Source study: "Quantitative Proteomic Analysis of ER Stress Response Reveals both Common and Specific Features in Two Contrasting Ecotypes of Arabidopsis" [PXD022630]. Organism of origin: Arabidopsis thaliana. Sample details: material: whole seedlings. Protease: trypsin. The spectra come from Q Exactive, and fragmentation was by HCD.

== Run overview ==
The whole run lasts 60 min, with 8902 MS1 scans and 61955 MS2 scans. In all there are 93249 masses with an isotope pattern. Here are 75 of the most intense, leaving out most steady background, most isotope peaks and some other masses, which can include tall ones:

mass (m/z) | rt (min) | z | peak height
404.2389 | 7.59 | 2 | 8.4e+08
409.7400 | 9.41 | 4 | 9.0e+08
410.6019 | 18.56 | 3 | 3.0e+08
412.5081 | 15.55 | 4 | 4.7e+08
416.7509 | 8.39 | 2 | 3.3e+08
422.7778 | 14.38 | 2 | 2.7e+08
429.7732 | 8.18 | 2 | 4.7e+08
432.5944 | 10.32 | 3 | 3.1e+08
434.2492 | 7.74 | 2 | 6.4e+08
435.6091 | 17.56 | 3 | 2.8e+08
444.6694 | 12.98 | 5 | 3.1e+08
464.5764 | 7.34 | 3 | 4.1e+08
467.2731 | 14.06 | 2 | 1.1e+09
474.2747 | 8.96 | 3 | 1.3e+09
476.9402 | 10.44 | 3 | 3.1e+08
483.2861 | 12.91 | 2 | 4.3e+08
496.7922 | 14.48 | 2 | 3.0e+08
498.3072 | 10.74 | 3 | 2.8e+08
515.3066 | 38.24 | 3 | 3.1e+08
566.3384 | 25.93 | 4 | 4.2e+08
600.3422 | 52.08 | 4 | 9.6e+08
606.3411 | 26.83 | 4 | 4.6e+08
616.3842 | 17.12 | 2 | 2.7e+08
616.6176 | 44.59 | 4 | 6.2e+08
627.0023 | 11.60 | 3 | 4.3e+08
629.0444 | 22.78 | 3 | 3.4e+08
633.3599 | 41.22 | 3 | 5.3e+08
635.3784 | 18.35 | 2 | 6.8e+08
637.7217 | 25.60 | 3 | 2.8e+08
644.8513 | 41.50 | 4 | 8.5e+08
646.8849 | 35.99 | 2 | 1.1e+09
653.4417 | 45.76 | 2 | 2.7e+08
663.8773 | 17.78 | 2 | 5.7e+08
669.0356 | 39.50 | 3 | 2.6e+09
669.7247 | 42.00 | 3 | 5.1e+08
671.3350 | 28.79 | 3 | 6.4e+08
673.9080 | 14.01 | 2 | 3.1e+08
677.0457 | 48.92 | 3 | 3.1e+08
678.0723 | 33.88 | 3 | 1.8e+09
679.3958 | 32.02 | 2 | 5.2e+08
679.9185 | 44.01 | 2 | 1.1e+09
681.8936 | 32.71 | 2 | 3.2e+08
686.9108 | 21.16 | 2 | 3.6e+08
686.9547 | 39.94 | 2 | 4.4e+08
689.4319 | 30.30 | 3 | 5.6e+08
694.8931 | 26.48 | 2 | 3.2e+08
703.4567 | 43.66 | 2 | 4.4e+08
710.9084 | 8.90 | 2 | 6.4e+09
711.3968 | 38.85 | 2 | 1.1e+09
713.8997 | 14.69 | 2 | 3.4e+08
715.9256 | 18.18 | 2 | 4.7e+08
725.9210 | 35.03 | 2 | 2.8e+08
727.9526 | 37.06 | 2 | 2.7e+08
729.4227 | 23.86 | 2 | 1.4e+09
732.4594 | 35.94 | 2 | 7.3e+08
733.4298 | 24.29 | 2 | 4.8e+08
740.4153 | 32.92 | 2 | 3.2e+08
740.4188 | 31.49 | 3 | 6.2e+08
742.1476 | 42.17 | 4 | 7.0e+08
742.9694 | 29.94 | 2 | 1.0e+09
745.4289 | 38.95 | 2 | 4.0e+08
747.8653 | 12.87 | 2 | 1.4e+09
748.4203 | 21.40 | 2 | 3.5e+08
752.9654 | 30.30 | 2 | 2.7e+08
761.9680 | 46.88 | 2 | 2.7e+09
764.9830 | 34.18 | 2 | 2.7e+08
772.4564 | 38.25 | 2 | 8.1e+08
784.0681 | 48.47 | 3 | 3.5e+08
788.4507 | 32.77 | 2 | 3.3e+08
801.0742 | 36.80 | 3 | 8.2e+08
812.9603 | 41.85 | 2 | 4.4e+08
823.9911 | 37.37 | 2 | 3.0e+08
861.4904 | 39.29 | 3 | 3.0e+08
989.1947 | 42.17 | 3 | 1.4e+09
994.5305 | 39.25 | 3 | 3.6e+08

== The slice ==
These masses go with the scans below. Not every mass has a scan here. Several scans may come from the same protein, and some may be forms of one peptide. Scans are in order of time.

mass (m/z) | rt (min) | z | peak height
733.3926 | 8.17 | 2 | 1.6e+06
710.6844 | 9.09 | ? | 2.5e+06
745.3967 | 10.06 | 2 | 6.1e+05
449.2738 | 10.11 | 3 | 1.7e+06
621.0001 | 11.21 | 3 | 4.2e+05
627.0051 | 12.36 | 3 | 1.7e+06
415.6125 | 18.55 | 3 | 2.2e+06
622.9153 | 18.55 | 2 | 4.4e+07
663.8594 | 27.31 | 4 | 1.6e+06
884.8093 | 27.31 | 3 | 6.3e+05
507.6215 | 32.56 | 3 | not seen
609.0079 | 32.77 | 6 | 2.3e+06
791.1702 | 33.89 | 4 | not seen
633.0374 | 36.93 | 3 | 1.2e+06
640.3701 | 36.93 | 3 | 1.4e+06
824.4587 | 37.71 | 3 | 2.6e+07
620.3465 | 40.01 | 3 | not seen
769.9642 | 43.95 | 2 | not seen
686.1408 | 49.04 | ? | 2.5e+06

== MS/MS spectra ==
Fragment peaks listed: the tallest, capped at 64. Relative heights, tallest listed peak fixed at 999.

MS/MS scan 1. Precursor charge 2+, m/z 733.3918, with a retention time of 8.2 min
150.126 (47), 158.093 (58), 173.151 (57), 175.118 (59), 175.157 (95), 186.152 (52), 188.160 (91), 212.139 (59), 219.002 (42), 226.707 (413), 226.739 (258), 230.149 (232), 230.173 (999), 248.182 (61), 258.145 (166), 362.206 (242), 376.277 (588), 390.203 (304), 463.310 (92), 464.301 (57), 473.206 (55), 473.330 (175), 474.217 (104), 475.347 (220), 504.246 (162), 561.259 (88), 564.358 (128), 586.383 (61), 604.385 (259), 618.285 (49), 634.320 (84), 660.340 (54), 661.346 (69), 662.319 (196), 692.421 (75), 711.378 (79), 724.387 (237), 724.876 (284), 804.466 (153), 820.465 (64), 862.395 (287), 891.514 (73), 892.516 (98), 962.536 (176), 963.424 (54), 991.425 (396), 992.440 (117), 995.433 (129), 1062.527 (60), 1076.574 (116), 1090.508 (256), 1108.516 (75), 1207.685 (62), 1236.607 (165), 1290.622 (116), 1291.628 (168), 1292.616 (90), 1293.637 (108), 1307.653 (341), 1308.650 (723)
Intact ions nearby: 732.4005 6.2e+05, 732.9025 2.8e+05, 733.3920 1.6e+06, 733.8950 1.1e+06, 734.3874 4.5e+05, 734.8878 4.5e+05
Assigned peaks:
230.17 → tag ion
362.21 → a1
376.28 → y1
390.20 → b1
475.35 → y2
504.25 → b2
561.26 → b3
586.38 → y3-H2O
604.39 → y3
634.32 → a4
662.32 → b4
724.39 → precursor-H2O(2+)
724.88 → precursor-NH3(2+)
804.47 → y5
862.40 → b6
962.54 → y7
991.43 → b7
992.44 → b7 iso1
1076.57 → y8
1090.51 → b8
First choice: (+229.16)-C(+57.02)NGTAEEVK(+229.16) (fairly confident, 90%)
From: Triosephosphate isomerase, cytosolic (CTIMC, P48491)

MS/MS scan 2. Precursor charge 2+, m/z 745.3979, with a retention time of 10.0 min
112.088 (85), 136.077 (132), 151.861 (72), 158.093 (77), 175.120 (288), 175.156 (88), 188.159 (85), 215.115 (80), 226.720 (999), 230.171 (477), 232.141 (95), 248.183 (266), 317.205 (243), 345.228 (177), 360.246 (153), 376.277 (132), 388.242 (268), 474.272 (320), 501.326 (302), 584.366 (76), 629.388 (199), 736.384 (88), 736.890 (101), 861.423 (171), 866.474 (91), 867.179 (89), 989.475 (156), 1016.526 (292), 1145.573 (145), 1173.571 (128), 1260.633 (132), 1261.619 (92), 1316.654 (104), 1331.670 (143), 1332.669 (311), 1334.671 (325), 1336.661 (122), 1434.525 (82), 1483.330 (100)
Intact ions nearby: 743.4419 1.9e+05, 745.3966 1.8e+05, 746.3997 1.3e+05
Assigned peaks:
112.09 → R-NH3 immonium
158.09 → y1-NH3
175.12 → y1
215.12 → y2-NH3
230.17 → tag ion
232.14 → y2
317.21 → b1
345.23 → y3
360.25 → a2
388.24 → b2
474.27 → y4
501.33 → b3
629.39 → b4
736.38 → precursor-H2O(2+)
736.89 → precursor-NH3(2+)
861.42 → y8
989.48 → y9
1016.53 → b8
1145.57 → b9
First choice: (+229.16)-SALQGTNDEIGR (fairly confident, 90%)
From: Elongation factor Tu, mitochondrial (TUFA, Q9ZT91)

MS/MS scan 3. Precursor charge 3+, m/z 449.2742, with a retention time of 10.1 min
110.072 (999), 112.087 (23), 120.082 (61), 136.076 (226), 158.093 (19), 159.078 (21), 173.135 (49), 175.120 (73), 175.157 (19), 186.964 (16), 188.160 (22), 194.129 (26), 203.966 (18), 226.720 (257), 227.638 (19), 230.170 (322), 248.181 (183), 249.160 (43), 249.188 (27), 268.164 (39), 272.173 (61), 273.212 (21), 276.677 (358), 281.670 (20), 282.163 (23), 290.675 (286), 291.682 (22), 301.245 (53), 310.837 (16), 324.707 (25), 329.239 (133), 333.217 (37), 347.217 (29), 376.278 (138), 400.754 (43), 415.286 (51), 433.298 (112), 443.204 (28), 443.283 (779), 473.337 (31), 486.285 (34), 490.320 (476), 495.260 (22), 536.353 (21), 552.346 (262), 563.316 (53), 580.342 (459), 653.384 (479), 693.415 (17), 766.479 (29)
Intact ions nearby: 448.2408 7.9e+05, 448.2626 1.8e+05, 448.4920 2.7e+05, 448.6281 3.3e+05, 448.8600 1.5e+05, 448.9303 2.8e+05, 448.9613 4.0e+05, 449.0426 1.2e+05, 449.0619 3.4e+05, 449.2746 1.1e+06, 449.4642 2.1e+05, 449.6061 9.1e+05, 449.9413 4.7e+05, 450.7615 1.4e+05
Assigned peaks:
110.07 → H immonium
136.08 → Y immonium
230.17 → tag ion
281.67 → b3-H2O(2+)
282.16 → b3-NH3(2+)
290.68 → b3(2+)
301.25 → a1
329.24 → b1
347.22 → b4(2+)
376.28 → y1
415.29 → a2
433.30 → y2
443.28 → b2
490.32 → y3
552.35 → a3
563.32 → b3-NH3
580.34 → b3
653.38 → y4
First choice: (+229.16)-VNHLYGGK(+229.16) (confident, 99%)
From: Tryptophan--tRNA ligase, chloroplastic/mitochondrial (OVA4, Q8RXE9)

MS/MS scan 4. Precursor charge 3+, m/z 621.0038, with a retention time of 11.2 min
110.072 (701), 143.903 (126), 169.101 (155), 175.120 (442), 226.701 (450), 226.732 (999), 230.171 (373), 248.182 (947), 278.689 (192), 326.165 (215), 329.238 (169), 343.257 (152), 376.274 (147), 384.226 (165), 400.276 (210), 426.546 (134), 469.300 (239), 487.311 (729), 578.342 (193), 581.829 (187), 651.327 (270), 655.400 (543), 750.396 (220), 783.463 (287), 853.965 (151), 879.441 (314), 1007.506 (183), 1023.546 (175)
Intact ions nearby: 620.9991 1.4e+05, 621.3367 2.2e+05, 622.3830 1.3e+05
Assigned peaks:
110.07 → H immonium
169.10 → internal-PA
175.12 → y1
230.17 → tag ion
326.17 → y5(2+)
329.24 → b1
400.28 → b2
469.30 → b3-H2O
487.31 → b3
651.33 → y5
655.40 → b5
750.40 → y6
783.46 → b6
879.44 → y7
1007.51 → y8
First choice: (+229.16)-VASPAQAQEVHDE(-18.01)LR (tentative, 45%); or (+229.16)-VASPAQAQEVHD(-18.01)ELR (tentative, 40%)
The fragments leave the site open.
From: Triosephosphate isomerase, cytosolic (CTIMC, P48491)

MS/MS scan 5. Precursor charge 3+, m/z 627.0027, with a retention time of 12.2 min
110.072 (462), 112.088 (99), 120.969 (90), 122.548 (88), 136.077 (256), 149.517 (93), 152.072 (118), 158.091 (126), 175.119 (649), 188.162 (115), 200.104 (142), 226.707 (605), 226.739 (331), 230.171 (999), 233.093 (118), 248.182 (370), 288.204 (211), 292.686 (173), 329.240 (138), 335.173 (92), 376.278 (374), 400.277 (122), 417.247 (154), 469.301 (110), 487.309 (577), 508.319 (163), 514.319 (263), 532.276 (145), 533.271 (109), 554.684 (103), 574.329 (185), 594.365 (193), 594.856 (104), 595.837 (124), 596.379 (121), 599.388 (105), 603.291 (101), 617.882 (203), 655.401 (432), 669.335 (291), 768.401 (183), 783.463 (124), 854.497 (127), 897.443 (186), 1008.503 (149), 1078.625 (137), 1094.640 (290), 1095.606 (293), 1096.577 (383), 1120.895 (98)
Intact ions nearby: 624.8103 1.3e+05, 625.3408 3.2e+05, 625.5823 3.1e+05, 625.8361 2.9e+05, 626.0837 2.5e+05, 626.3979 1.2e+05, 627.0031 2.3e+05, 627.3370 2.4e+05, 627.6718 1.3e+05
Assigned peaks:
110.07 → H immonium
112.09 → R-NH3 immonium
158.09 → y1-NH3
175.12 → y1
200.10 → internal-AQ
230.17 → tag ion
288.20 → y2
329.24 → b1
335.17 → y5(2+)
400.28 → b2
417.25 → y3
469.30 → b3-H2O
487.31 → b3
532.28 → y4
655.40 → b5
669.34 → y5
768.40 → y6
783.46 → b6
854.50 → b7
897.44 → y7
First choice: (+229.16)-VASPAQAQEVHDELR (fairly confident, 90%)
From: Triosephosphate isomerase, cytosolic (CTIMC, P48491)

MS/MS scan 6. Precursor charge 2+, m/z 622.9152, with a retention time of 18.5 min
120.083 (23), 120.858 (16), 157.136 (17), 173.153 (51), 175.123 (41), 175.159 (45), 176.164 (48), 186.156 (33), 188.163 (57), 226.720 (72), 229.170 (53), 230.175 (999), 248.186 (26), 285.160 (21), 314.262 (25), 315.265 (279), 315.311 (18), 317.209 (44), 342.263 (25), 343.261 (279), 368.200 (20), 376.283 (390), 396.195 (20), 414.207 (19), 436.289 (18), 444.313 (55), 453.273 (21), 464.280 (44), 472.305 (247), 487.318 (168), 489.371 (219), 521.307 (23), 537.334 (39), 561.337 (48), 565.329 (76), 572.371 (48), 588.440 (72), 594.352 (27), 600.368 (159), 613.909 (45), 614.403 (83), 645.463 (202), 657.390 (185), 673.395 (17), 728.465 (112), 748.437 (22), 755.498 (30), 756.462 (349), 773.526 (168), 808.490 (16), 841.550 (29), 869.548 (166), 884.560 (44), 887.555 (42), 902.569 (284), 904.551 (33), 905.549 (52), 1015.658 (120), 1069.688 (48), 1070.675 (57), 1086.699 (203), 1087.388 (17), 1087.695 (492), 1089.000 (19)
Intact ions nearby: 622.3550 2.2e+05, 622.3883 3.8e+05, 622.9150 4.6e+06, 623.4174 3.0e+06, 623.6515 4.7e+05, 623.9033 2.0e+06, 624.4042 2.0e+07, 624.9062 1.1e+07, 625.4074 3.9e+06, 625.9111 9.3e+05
Assigned peaks:
230.18 → tag ion
285.16 → internal-QGV
315.27 → a1
343.26 → b1
376.28 → y1
414.21 → internal-EQGV
444.31 → a2
472.31 → b2
489.37 → y2
572.37 → a3
588.44 → y3
600.37 → b3
613.91 → precursor-H2O(2+)
614.40 → precursor-NH3(2+)
645.46 → y4
657.39 → b4
728.47 → a5
756.46 → b5
773.53 → y5
841.55 → a6
869.55 → b6
884.56 → y6-H2O
902.57 → y6
First choice: (+229.16)-IEQGVIK(+229.16) (confident, 99%)
From: Elongation factor Tu, mitochondrial (TUFA, Q9ZT91)

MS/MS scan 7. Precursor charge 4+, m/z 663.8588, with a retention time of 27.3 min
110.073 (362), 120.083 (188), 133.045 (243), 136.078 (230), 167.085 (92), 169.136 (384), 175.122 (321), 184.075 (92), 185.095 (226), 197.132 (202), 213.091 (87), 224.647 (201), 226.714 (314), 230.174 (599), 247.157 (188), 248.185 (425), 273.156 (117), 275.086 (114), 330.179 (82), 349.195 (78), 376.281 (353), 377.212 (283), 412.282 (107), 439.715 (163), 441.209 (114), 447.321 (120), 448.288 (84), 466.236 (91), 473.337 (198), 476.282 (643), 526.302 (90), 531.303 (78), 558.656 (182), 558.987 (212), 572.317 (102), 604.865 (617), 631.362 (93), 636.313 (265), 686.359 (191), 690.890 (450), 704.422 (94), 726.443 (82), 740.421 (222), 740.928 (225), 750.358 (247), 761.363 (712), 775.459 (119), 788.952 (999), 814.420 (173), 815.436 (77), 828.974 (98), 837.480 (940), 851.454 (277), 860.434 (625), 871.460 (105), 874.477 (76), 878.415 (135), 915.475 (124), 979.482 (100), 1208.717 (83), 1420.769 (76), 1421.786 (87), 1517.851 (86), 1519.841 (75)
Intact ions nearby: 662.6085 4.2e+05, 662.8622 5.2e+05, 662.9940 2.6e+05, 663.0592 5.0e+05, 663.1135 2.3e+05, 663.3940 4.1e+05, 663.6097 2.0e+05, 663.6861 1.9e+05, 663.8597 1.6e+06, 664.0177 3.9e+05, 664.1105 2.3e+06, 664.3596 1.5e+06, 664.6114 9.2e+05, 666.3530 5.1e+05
Assigned peaks:
120.08 → F immonium
133.05 → C(cam) immonium
167.09 → internal-PS-H2O
169.14 → internal-PV-CO
175.12 → y1
185.10 → internal-PS
197.13 → internal-PV
230.17 → tag ion
275.09 → internal-C(+57.02)N
377.21 → b1
412.28 → b2-CH4SO
441.21 → internal-NQTP
448.29 → a2
466.24 → internal-PPVGD
476.28 → b2
526.30 → y12(3+)
558.66 → y13(3+)
558.99 → y13(3+) iso1
572.32 → b3-CH4SO
604.87 → y8(2+)
636.31 → b3
686.36 → b4-CH4SO
690.89 → y10(2+)
726.44 → internal-PVGDK(+229.16)
740.42 → y11(2+)
740.93 → y11(2+) iso1
750.36 → b4
788.95 → y12(2+)
814.42 → b5-CH4SO
815.44 → b5-CH4SO iso1
828.97 → y13-NH3(2+)
837.48 → y13(2+)
851.45 → y7
878.42 → b5
915.48 → b6-CH4SO
1208.72 → y8
First choice: (+229.16)-M(+15.99)VC(+57.02)NQTPPVGDK(+229.16)PSLMTFR (confident, 99%)
From: Organellar oligopeptidase A, chloroplastic/mitochondrial (OOP, Q94AM1) (or a close relative)

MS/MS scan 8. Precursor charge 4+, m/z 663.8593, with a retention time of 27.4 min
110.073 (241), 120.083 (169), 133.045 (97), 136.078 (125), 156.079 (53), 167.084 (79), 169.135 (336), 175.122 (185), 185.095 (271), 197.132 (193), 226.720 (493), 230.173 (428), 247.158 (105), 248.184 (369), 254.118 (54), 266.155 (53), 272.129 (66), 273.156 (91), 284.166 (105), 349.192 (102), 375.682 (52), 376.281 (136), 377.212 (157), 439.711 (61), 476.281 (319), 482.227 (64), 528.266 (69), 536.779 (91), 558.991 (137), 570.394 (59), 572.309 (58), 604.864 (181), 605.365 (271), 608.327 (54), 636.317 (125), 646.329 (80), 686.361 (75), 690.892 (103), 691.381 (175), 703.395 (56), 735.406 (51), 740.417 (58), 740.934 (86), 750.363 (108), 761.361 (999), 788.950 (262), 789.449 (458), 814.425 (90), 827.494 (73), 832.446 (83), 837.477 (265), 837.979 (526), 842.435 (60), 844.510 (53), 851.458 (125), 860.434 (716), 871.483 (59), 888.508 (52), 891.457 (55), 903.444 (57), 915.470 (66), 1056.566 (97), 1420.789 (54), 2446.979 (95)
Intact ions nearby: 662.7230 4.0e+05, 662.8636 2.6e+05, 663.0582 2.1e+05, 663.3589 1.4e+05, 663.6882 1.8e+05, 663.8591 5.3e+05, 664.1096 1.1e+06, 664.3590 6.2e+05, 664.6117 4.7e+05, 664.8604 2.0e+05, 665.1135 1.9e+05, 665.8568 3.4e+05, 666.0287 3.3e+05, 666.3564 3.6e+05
Same precursor as scan 7 and at about the same time. The peaks in common include scan 7's b4, y1, y7, y8(2+), y10(2+), y11(2+), y12(2+) and y13(2+).
Assigned peaks:
120.08 → F immonium
133.05 → C(cam) immonium
175.12 → y1
230.17 → tag ion
272.13 → internal-VGD
377.21 → b1
476.28 → b2
572.31 → b3-CH4SO
604.86 → y8(2+)
605.37 → y8(2+) iso1
608.33 → a3
636.32 → b3
686.36 → b4-CH4SO
690.89 → y10(2+)
740.42 → y11(2+)
750.36 → b4
788.95 → y12(2+)
789.45 → y12(2+) iso1
814.43 → b5-CH4SO
837.48 → y13(2+)
837.98 → y13(2+) iso1
851.46 → y7
915.47 → b6-CH4SO
First choice: (+229.16)-M(+15.99)VC(+57.02)NQTPPVGDK(+229.16)PSLMTFR (confident, 99%)
From: Organellar oligopeptidase A, chloroplastic/mitochondrial (OOP, Q94AM1) (or a close relative)

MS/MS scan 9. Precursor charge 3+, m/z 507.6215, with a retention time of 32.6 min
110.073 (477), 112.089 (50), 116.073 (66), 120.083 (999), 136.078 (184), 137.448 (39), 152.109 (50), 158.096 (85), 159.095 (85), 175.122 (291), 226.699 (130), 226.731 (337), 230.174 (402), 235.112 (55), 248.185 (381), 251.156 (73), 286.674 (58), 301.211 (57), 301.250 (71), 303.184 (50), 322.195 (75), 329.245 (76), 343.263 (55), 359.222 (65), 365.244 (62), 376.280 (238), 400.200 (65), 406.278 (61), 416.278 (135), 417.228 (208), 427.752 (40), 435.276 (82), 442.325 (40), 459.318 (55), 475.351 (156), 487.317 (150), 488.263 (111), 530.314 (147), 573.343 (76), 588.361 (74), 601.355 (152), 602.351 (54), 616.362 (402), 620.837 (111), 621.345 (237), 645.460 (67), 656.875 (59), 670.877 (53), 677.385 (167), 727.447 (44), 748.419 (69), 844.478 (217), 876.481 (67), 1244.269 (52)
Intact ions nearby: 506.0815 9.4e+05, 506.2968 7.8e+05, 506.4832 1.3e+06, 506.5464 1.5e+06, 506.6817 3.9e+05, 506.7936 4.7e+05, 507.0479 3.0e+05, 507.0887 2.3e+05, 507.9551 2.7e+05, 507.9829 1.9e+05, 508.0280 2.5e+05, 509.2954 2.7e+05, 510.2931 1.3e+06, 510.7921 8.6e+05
Assigned peaks:
112.09 → R-NH3 immonium
120.08 → F immonium
158.10 → y1-NH3
175.12 → y1
230.17 → tag ion
301.25 → a1
303.18 → y2
329.25 → b1
400.20 → y3-NH3
416.28 → b2
417.23 → y3
459.32 → a3
487.32 → b3
530.31 → y4
588.36 → a4
616.36 → b4
677.39 → y5
844.48 → b6
First choice: (+229.16)-VSAELDFLNQR (confident, 99%)
From: BZIP transcriptional activator RSG, putative (T18I24.3, Q9C537)
Probable co-eluting peptide: (+229.16)-EEIFQAVVK(+229.16), charge 3, m/z 507.65; its peaks: y1 376.28, y2 475.35, b2 488.26, b3 601.36, y4 645.46, b4 748.42, b5 876.48

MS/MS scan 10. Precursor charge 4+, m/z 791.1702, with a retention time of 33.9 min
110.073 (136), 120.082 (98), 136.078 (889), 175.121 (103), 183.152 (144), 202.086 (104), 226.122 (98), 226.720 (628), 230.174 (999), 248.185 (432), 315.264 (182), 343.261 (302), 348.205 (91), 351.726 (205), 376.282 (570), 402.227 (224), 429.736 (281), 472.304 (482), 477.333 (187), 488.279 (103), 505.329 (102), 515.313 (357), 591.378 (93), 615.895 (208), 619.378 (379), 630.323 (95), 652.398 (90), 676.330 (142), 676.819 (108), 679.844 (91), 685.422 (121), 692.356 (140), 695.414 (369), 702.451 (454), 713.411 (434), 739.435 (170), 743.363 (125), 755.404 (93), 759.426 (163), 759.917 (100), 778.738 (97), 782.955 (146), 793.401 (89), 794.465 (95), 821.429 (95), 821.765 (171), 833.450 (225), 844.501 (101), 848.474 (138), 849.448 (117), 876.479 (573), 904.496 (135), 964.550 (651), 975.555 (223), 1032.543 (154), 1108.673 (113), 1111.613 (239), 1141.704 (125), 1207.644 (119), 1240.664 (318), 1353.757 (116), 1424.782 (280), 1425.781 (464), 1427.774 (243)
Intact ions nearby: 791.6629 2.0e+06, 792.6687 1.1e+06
Assigned peaks:
230.17 → tag ion
351.73 → y4(2+)
376.28 → y1
477.33 → y2
685.42 → y4-NH3
702.45 → y4
833.45 → b6
904.50 → b7
1032.54 → b8
1424.78 → y12-H2O
1425.78 → y12-NH3
First choice: (+229.16)-NM(+15.99)ITGAAQMDGGILVVSGPDGPMPQTK(+229.16) via the M+2 peak (tentative, 55%)
From: Elongation factor Tu, mitochondrial (TUFA, Q9ZT91), if the peptide is right

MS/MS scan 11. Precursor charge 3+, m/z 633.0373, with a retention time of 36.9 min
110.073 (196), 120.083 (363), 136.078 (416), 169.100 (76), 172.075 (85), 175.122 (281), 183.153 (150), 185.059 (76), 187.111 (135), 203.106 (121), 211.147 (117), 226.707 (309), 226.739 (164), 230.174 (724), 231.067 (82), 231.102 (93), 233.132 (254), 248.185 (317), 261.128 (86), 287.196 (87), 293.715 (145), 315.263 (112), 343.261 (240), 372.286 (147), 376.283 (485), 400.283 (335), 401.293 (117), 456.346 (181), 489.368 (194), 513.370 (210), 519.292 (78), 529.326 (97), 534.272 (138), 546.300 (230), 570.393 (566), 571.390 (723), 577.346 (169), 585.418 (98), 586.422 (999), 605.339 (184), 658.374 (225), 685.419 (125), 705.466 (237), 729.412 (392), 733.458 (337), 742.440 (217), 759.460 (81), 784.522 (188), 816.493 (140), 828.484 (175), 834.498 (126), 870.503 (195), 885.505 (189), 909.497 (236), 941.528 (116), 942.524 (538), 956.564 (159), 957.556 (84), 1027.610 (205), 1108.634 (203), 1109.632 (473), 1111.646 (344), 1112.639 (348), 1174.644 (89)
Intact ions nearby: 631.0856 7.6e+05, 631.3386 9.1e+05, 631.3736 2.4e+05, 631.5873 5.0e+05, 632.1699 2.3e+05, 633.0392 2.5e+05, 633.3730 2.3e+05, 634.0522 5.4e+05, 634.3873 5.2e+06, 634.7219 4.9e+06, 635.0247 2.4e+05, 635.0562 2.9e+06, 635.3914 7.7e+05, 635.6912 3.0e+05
Assigned peaks:
175.12 → y1
230.17 → tag ion
315.26 → a1
343.26 → b1
401.29 → y3
456.35 → b2
571.39 → y5
685.42 → b4
742.44 → b5
784.52 → y7
870.50 → b6
941.53 → b7
956.56 → y9
957.56 → y9 iso1
1027.61 → y10
First choice: (+229.16)-ILDNGQAGDNVGLLLR (confident, 99%)
From: Elongation factor Tu, mitochondrial (TUFA, Q9ZT91)

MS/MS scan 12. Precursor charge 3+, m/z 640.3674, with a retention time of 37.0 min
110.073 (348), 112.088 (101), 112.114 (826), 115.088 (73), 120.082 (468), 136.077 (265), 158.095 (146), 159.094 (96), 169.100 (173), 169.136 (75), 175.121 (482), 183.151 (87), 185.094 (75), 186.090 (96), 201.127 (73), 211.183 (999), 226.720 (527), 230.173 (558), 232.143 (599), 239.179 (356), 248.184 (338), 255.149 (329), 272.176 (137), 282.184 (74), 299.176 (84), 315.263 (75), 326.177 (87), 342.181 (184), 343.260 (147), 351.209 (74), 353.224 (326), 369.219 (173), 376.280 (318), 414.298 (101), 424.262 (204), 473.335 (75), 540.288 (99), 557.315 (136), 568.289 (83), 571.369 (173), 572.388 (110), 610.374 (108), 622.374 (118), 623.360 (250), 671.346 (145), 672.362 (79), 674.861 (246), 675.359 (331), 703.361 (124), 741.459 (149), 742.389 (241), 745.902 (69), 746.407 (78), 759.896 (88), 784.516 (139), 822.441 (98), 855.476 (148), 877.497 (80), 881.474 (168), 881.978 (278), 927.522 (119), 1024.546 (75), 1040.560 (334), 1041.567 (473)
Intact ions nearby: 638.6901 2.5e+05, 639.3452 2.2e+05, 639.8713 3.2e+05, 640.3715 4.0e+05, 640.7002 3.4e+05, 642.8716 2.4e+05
Assigned peaks:
112.09 → R-NH3 immonium
158.10 → y1-NH3
175.12 → y1
230.17 → tag ion
315.26 → a1
343.26 → b1
571.37 → b3
674.86 → y13(2+)
675.36 → y13(2+) iso1
784.52 → y7
First choice: (+229.16)-ILDNGQAGDNVGLLLR + a sodium ion in place of a proton (+21.982 Da) (site open) (tentative, 40%)
From: Elongation factor Tu, mitochondrial (TUFA, Q9ZT91), if the peptide is right

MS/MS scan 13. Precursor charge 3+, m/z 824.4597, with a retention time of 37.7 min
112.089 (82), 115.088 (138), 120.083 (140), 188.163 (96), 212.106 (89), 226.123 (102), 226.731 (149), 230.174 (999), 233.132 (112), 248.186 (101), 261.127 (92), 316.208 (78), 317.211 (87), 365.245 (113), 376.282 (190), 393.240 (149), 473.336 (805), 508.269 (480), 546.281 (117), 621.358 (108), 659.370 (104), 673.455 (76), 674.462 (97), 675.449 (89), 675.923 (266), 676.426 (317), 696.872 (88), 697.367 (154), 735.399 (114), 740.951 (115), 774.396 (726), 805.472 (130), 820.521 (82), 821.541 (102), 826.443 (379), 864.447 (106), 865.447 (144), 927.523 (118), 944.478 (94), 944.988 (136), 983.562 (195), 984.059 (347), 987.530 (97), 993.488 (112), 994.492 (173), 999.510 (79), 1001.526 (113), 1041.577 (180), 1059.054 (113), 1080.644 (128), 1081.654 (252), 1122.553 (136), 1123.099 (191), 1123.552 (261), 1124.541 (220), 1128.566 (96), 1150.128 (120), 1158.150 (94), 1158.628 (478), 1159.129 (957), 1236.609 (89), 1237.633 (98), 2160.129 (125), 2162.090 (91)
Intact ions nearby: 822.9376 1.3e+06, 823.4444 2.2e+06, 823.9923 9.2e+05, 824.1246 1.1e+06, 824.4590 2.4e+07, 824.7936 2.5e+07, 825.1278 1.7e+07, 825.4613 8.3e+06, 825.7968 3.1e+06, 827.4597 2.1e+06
Assigned peaks:
112.09 → R-NH3 immonium
120.08 → F immonium
230.17 → tag ion
365.25 → a1
376.28 → y1
393.24 → b1
473.34 → y2
508.27 → b2
621.36 → b3
673.46 → y4
735.40 → b4
820.52 → y5
864.45 → b5
993.49 → b6
1080.64 → y7
First choice: (+229.16)-YDINEEELRPYFSLPK(+229.16) (confident, 99%)
From: Organellar oligopeptidase A, chloroplastic/mitochondrial (OOP, Q94AM1) (or a close relative)

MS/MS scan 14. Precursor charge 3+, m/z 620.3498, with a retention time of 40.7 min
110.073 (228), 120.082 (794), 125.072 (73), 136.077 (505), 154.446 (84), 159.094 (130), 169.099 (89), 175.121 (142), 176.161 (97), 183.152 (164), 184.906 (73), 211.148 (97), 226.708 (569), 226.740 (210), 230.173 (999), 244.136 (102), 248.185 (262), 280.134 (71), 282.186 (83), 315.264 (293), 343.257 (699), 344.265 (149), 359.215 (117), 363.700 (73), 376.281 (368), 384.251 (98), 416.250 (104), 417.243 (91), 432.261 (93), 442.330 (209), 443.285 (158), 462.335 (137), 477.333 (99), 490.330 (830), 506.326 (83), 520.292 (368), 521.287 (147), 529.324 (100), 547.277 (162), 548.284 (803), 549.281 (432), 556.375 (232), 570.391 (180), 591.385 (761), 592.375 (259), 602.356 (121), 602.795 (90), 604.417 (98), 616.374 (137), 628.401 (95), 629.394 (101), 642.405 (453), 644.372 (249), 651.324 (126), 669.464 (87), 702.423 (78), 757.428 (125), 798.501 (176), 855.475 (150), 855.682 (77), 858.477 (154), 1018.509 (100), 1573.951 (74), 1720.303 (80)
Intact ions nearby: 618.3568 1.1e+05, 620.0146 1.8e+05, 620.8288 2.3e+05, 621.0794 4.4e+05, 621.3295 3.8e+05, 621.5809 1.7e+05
Assigned peaks: none made
First choice: no reliable match

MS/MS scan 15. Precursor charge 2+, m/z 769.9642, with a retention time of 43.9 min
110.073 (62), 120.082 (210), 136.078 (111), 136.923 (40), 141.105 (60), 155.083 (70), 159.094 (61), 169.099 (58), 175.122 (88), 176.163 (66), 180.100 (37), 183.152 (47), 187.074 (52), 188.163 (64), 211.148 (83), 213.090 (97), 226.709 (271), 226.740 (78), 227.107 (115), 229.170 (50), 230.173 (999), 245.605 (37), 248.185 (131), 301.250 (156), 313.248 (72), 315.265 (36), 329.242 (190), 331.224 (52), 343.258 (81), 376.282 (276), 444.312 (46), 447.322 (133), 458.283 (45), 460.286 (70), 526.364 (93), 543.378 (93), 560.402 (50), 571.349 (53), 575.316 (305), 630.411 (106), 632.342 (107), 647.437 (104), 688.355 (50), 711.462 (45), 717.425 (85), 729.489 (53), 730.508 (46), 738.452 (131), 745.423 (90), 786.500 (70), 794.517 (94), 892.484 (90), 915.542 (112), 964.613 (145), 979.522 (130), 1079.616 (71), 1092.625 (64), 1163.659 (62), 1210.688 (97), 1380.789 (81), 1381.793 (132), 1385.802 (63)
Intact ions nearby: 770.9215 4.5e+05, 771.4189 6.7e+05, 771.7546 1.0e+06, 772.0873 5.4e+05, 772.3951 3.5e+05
Assigned peaks:
120.08 → F immonium
230.17 → tag ion
301.25 → a1
329.24 → b1
376.28 → y1
447.32 → y2
460.29 → b2
543.38 → y3-NH3
560.40 → y3
575.32 → b3
630.41 → y4-NH3
632.34 → b4
647.44 → y4
717.43 → a5
745.42 → b5
794.52 → y5
892.48 → b6
964.61 → y7
979.52 → b7
1079.62 → y8
1092.63 → b8
1163.66 → b9
1210.69 → y9
First choice: (+229.16)-VMDGLFSLAK(+229.16) (confident, 99%)
From: Organellar oligopeptidase A, chloroplastic/mitochondrial (OOP, Q94AM1)

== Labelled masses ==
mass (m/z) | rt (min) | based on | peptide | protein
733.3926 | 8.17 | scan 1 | (+229.16)-C(+57.02)NGTAEEVK(+229.16) | CTIMC
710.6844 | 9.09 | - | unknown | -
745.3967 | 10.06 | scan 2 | (+229.16)-SALQGTNDEIGR | TUFA
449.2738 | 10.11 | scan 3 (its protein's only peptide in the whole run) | (+229.16)-VNHLYGGK(+229.16) | OVA4 (rests on one peptide)
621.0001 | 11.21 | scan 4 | (+229.16)-VASPAQAQEVHDE(-18.01)LR (site uncertain) | CTIMC
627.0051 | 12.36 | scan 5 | (+229.16)-VASPAQAQEVHDELR | CTIMC
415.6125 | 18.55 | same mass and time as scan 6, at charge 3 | (+229.16)-IEQGVIK(+229.16) | TUFA
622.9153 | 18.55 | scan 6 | (+229.16)-IEQGVIK(+229.16) | TUFA
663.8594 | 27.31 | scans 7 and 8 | (+229.16)-M(+15.99)VC(+57.02)NQTPPVGDK(+229.16)PSLMTFR | OOP (or a close relative)
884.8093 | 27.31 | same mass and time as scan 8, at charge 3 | (+229.16)-M(+15.99)VC(+57.02)NQTPPVGDK(+229.16)PSLMTFR | OOP (or a close relative)
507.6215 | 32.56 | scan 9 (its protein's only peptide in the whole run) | (+229.16)-VSAELDFLNQR | T18I24.3 (rests on one peptide)
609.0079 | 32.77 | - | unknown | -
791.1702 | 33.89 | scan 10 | (+229.16)-NM(+15.99)ITGAAQMDGGILVVSGPDGPMPQTK(+229.16) via the M+2 peak (uncertain) | TUFA, if the peptide is right
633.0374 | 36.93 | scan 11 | (+229.16)-ILDNGQAGDNVGLLLR | TUFA
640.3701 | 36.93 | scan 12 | (+229.16)-ILDNGQAGDNVGLLLR with a sodium ion in place of a proton (+21.982 Da) (unlocalised) (only a guess) | TUFA, if the peptide is right
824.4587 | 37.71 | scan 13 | (+229.16)-YDINEEELRPYFSLPK(+229.16) | OOP (or a close relative)
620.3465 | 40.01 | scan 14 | unknown | -
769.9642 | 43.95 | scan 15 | (+229.16)-VMDGLFSLAK(+229.16) | OOP
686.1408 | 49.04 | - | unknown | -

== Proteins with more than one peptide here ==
- Scans 1, 4 and 5: 2 peptides of Triosephosphate isomerase, cytosolic (CTIMC, P48491). These scans cover residues 13-21 and 176-190 of its 254 residues.
- Scans 2, 6 and 11: 3 peptides of Elongation factor Tu, mitochondrial (TUFA, Q9ZT91). These scans cover residues 232-243, 289-295 and 325-340 of its 454 residues. Scans 10 and 12 may belong here too.
- Scans 7, 8, 13 and 15: 3 peptides of Organellar oligopeptidase A, chloroplastic/mitochondrial (OOP, Q94AM1). These scans cover residues 443-468 and 546-564 of its 791 residues. 2 of the peptides could also come from a close relative.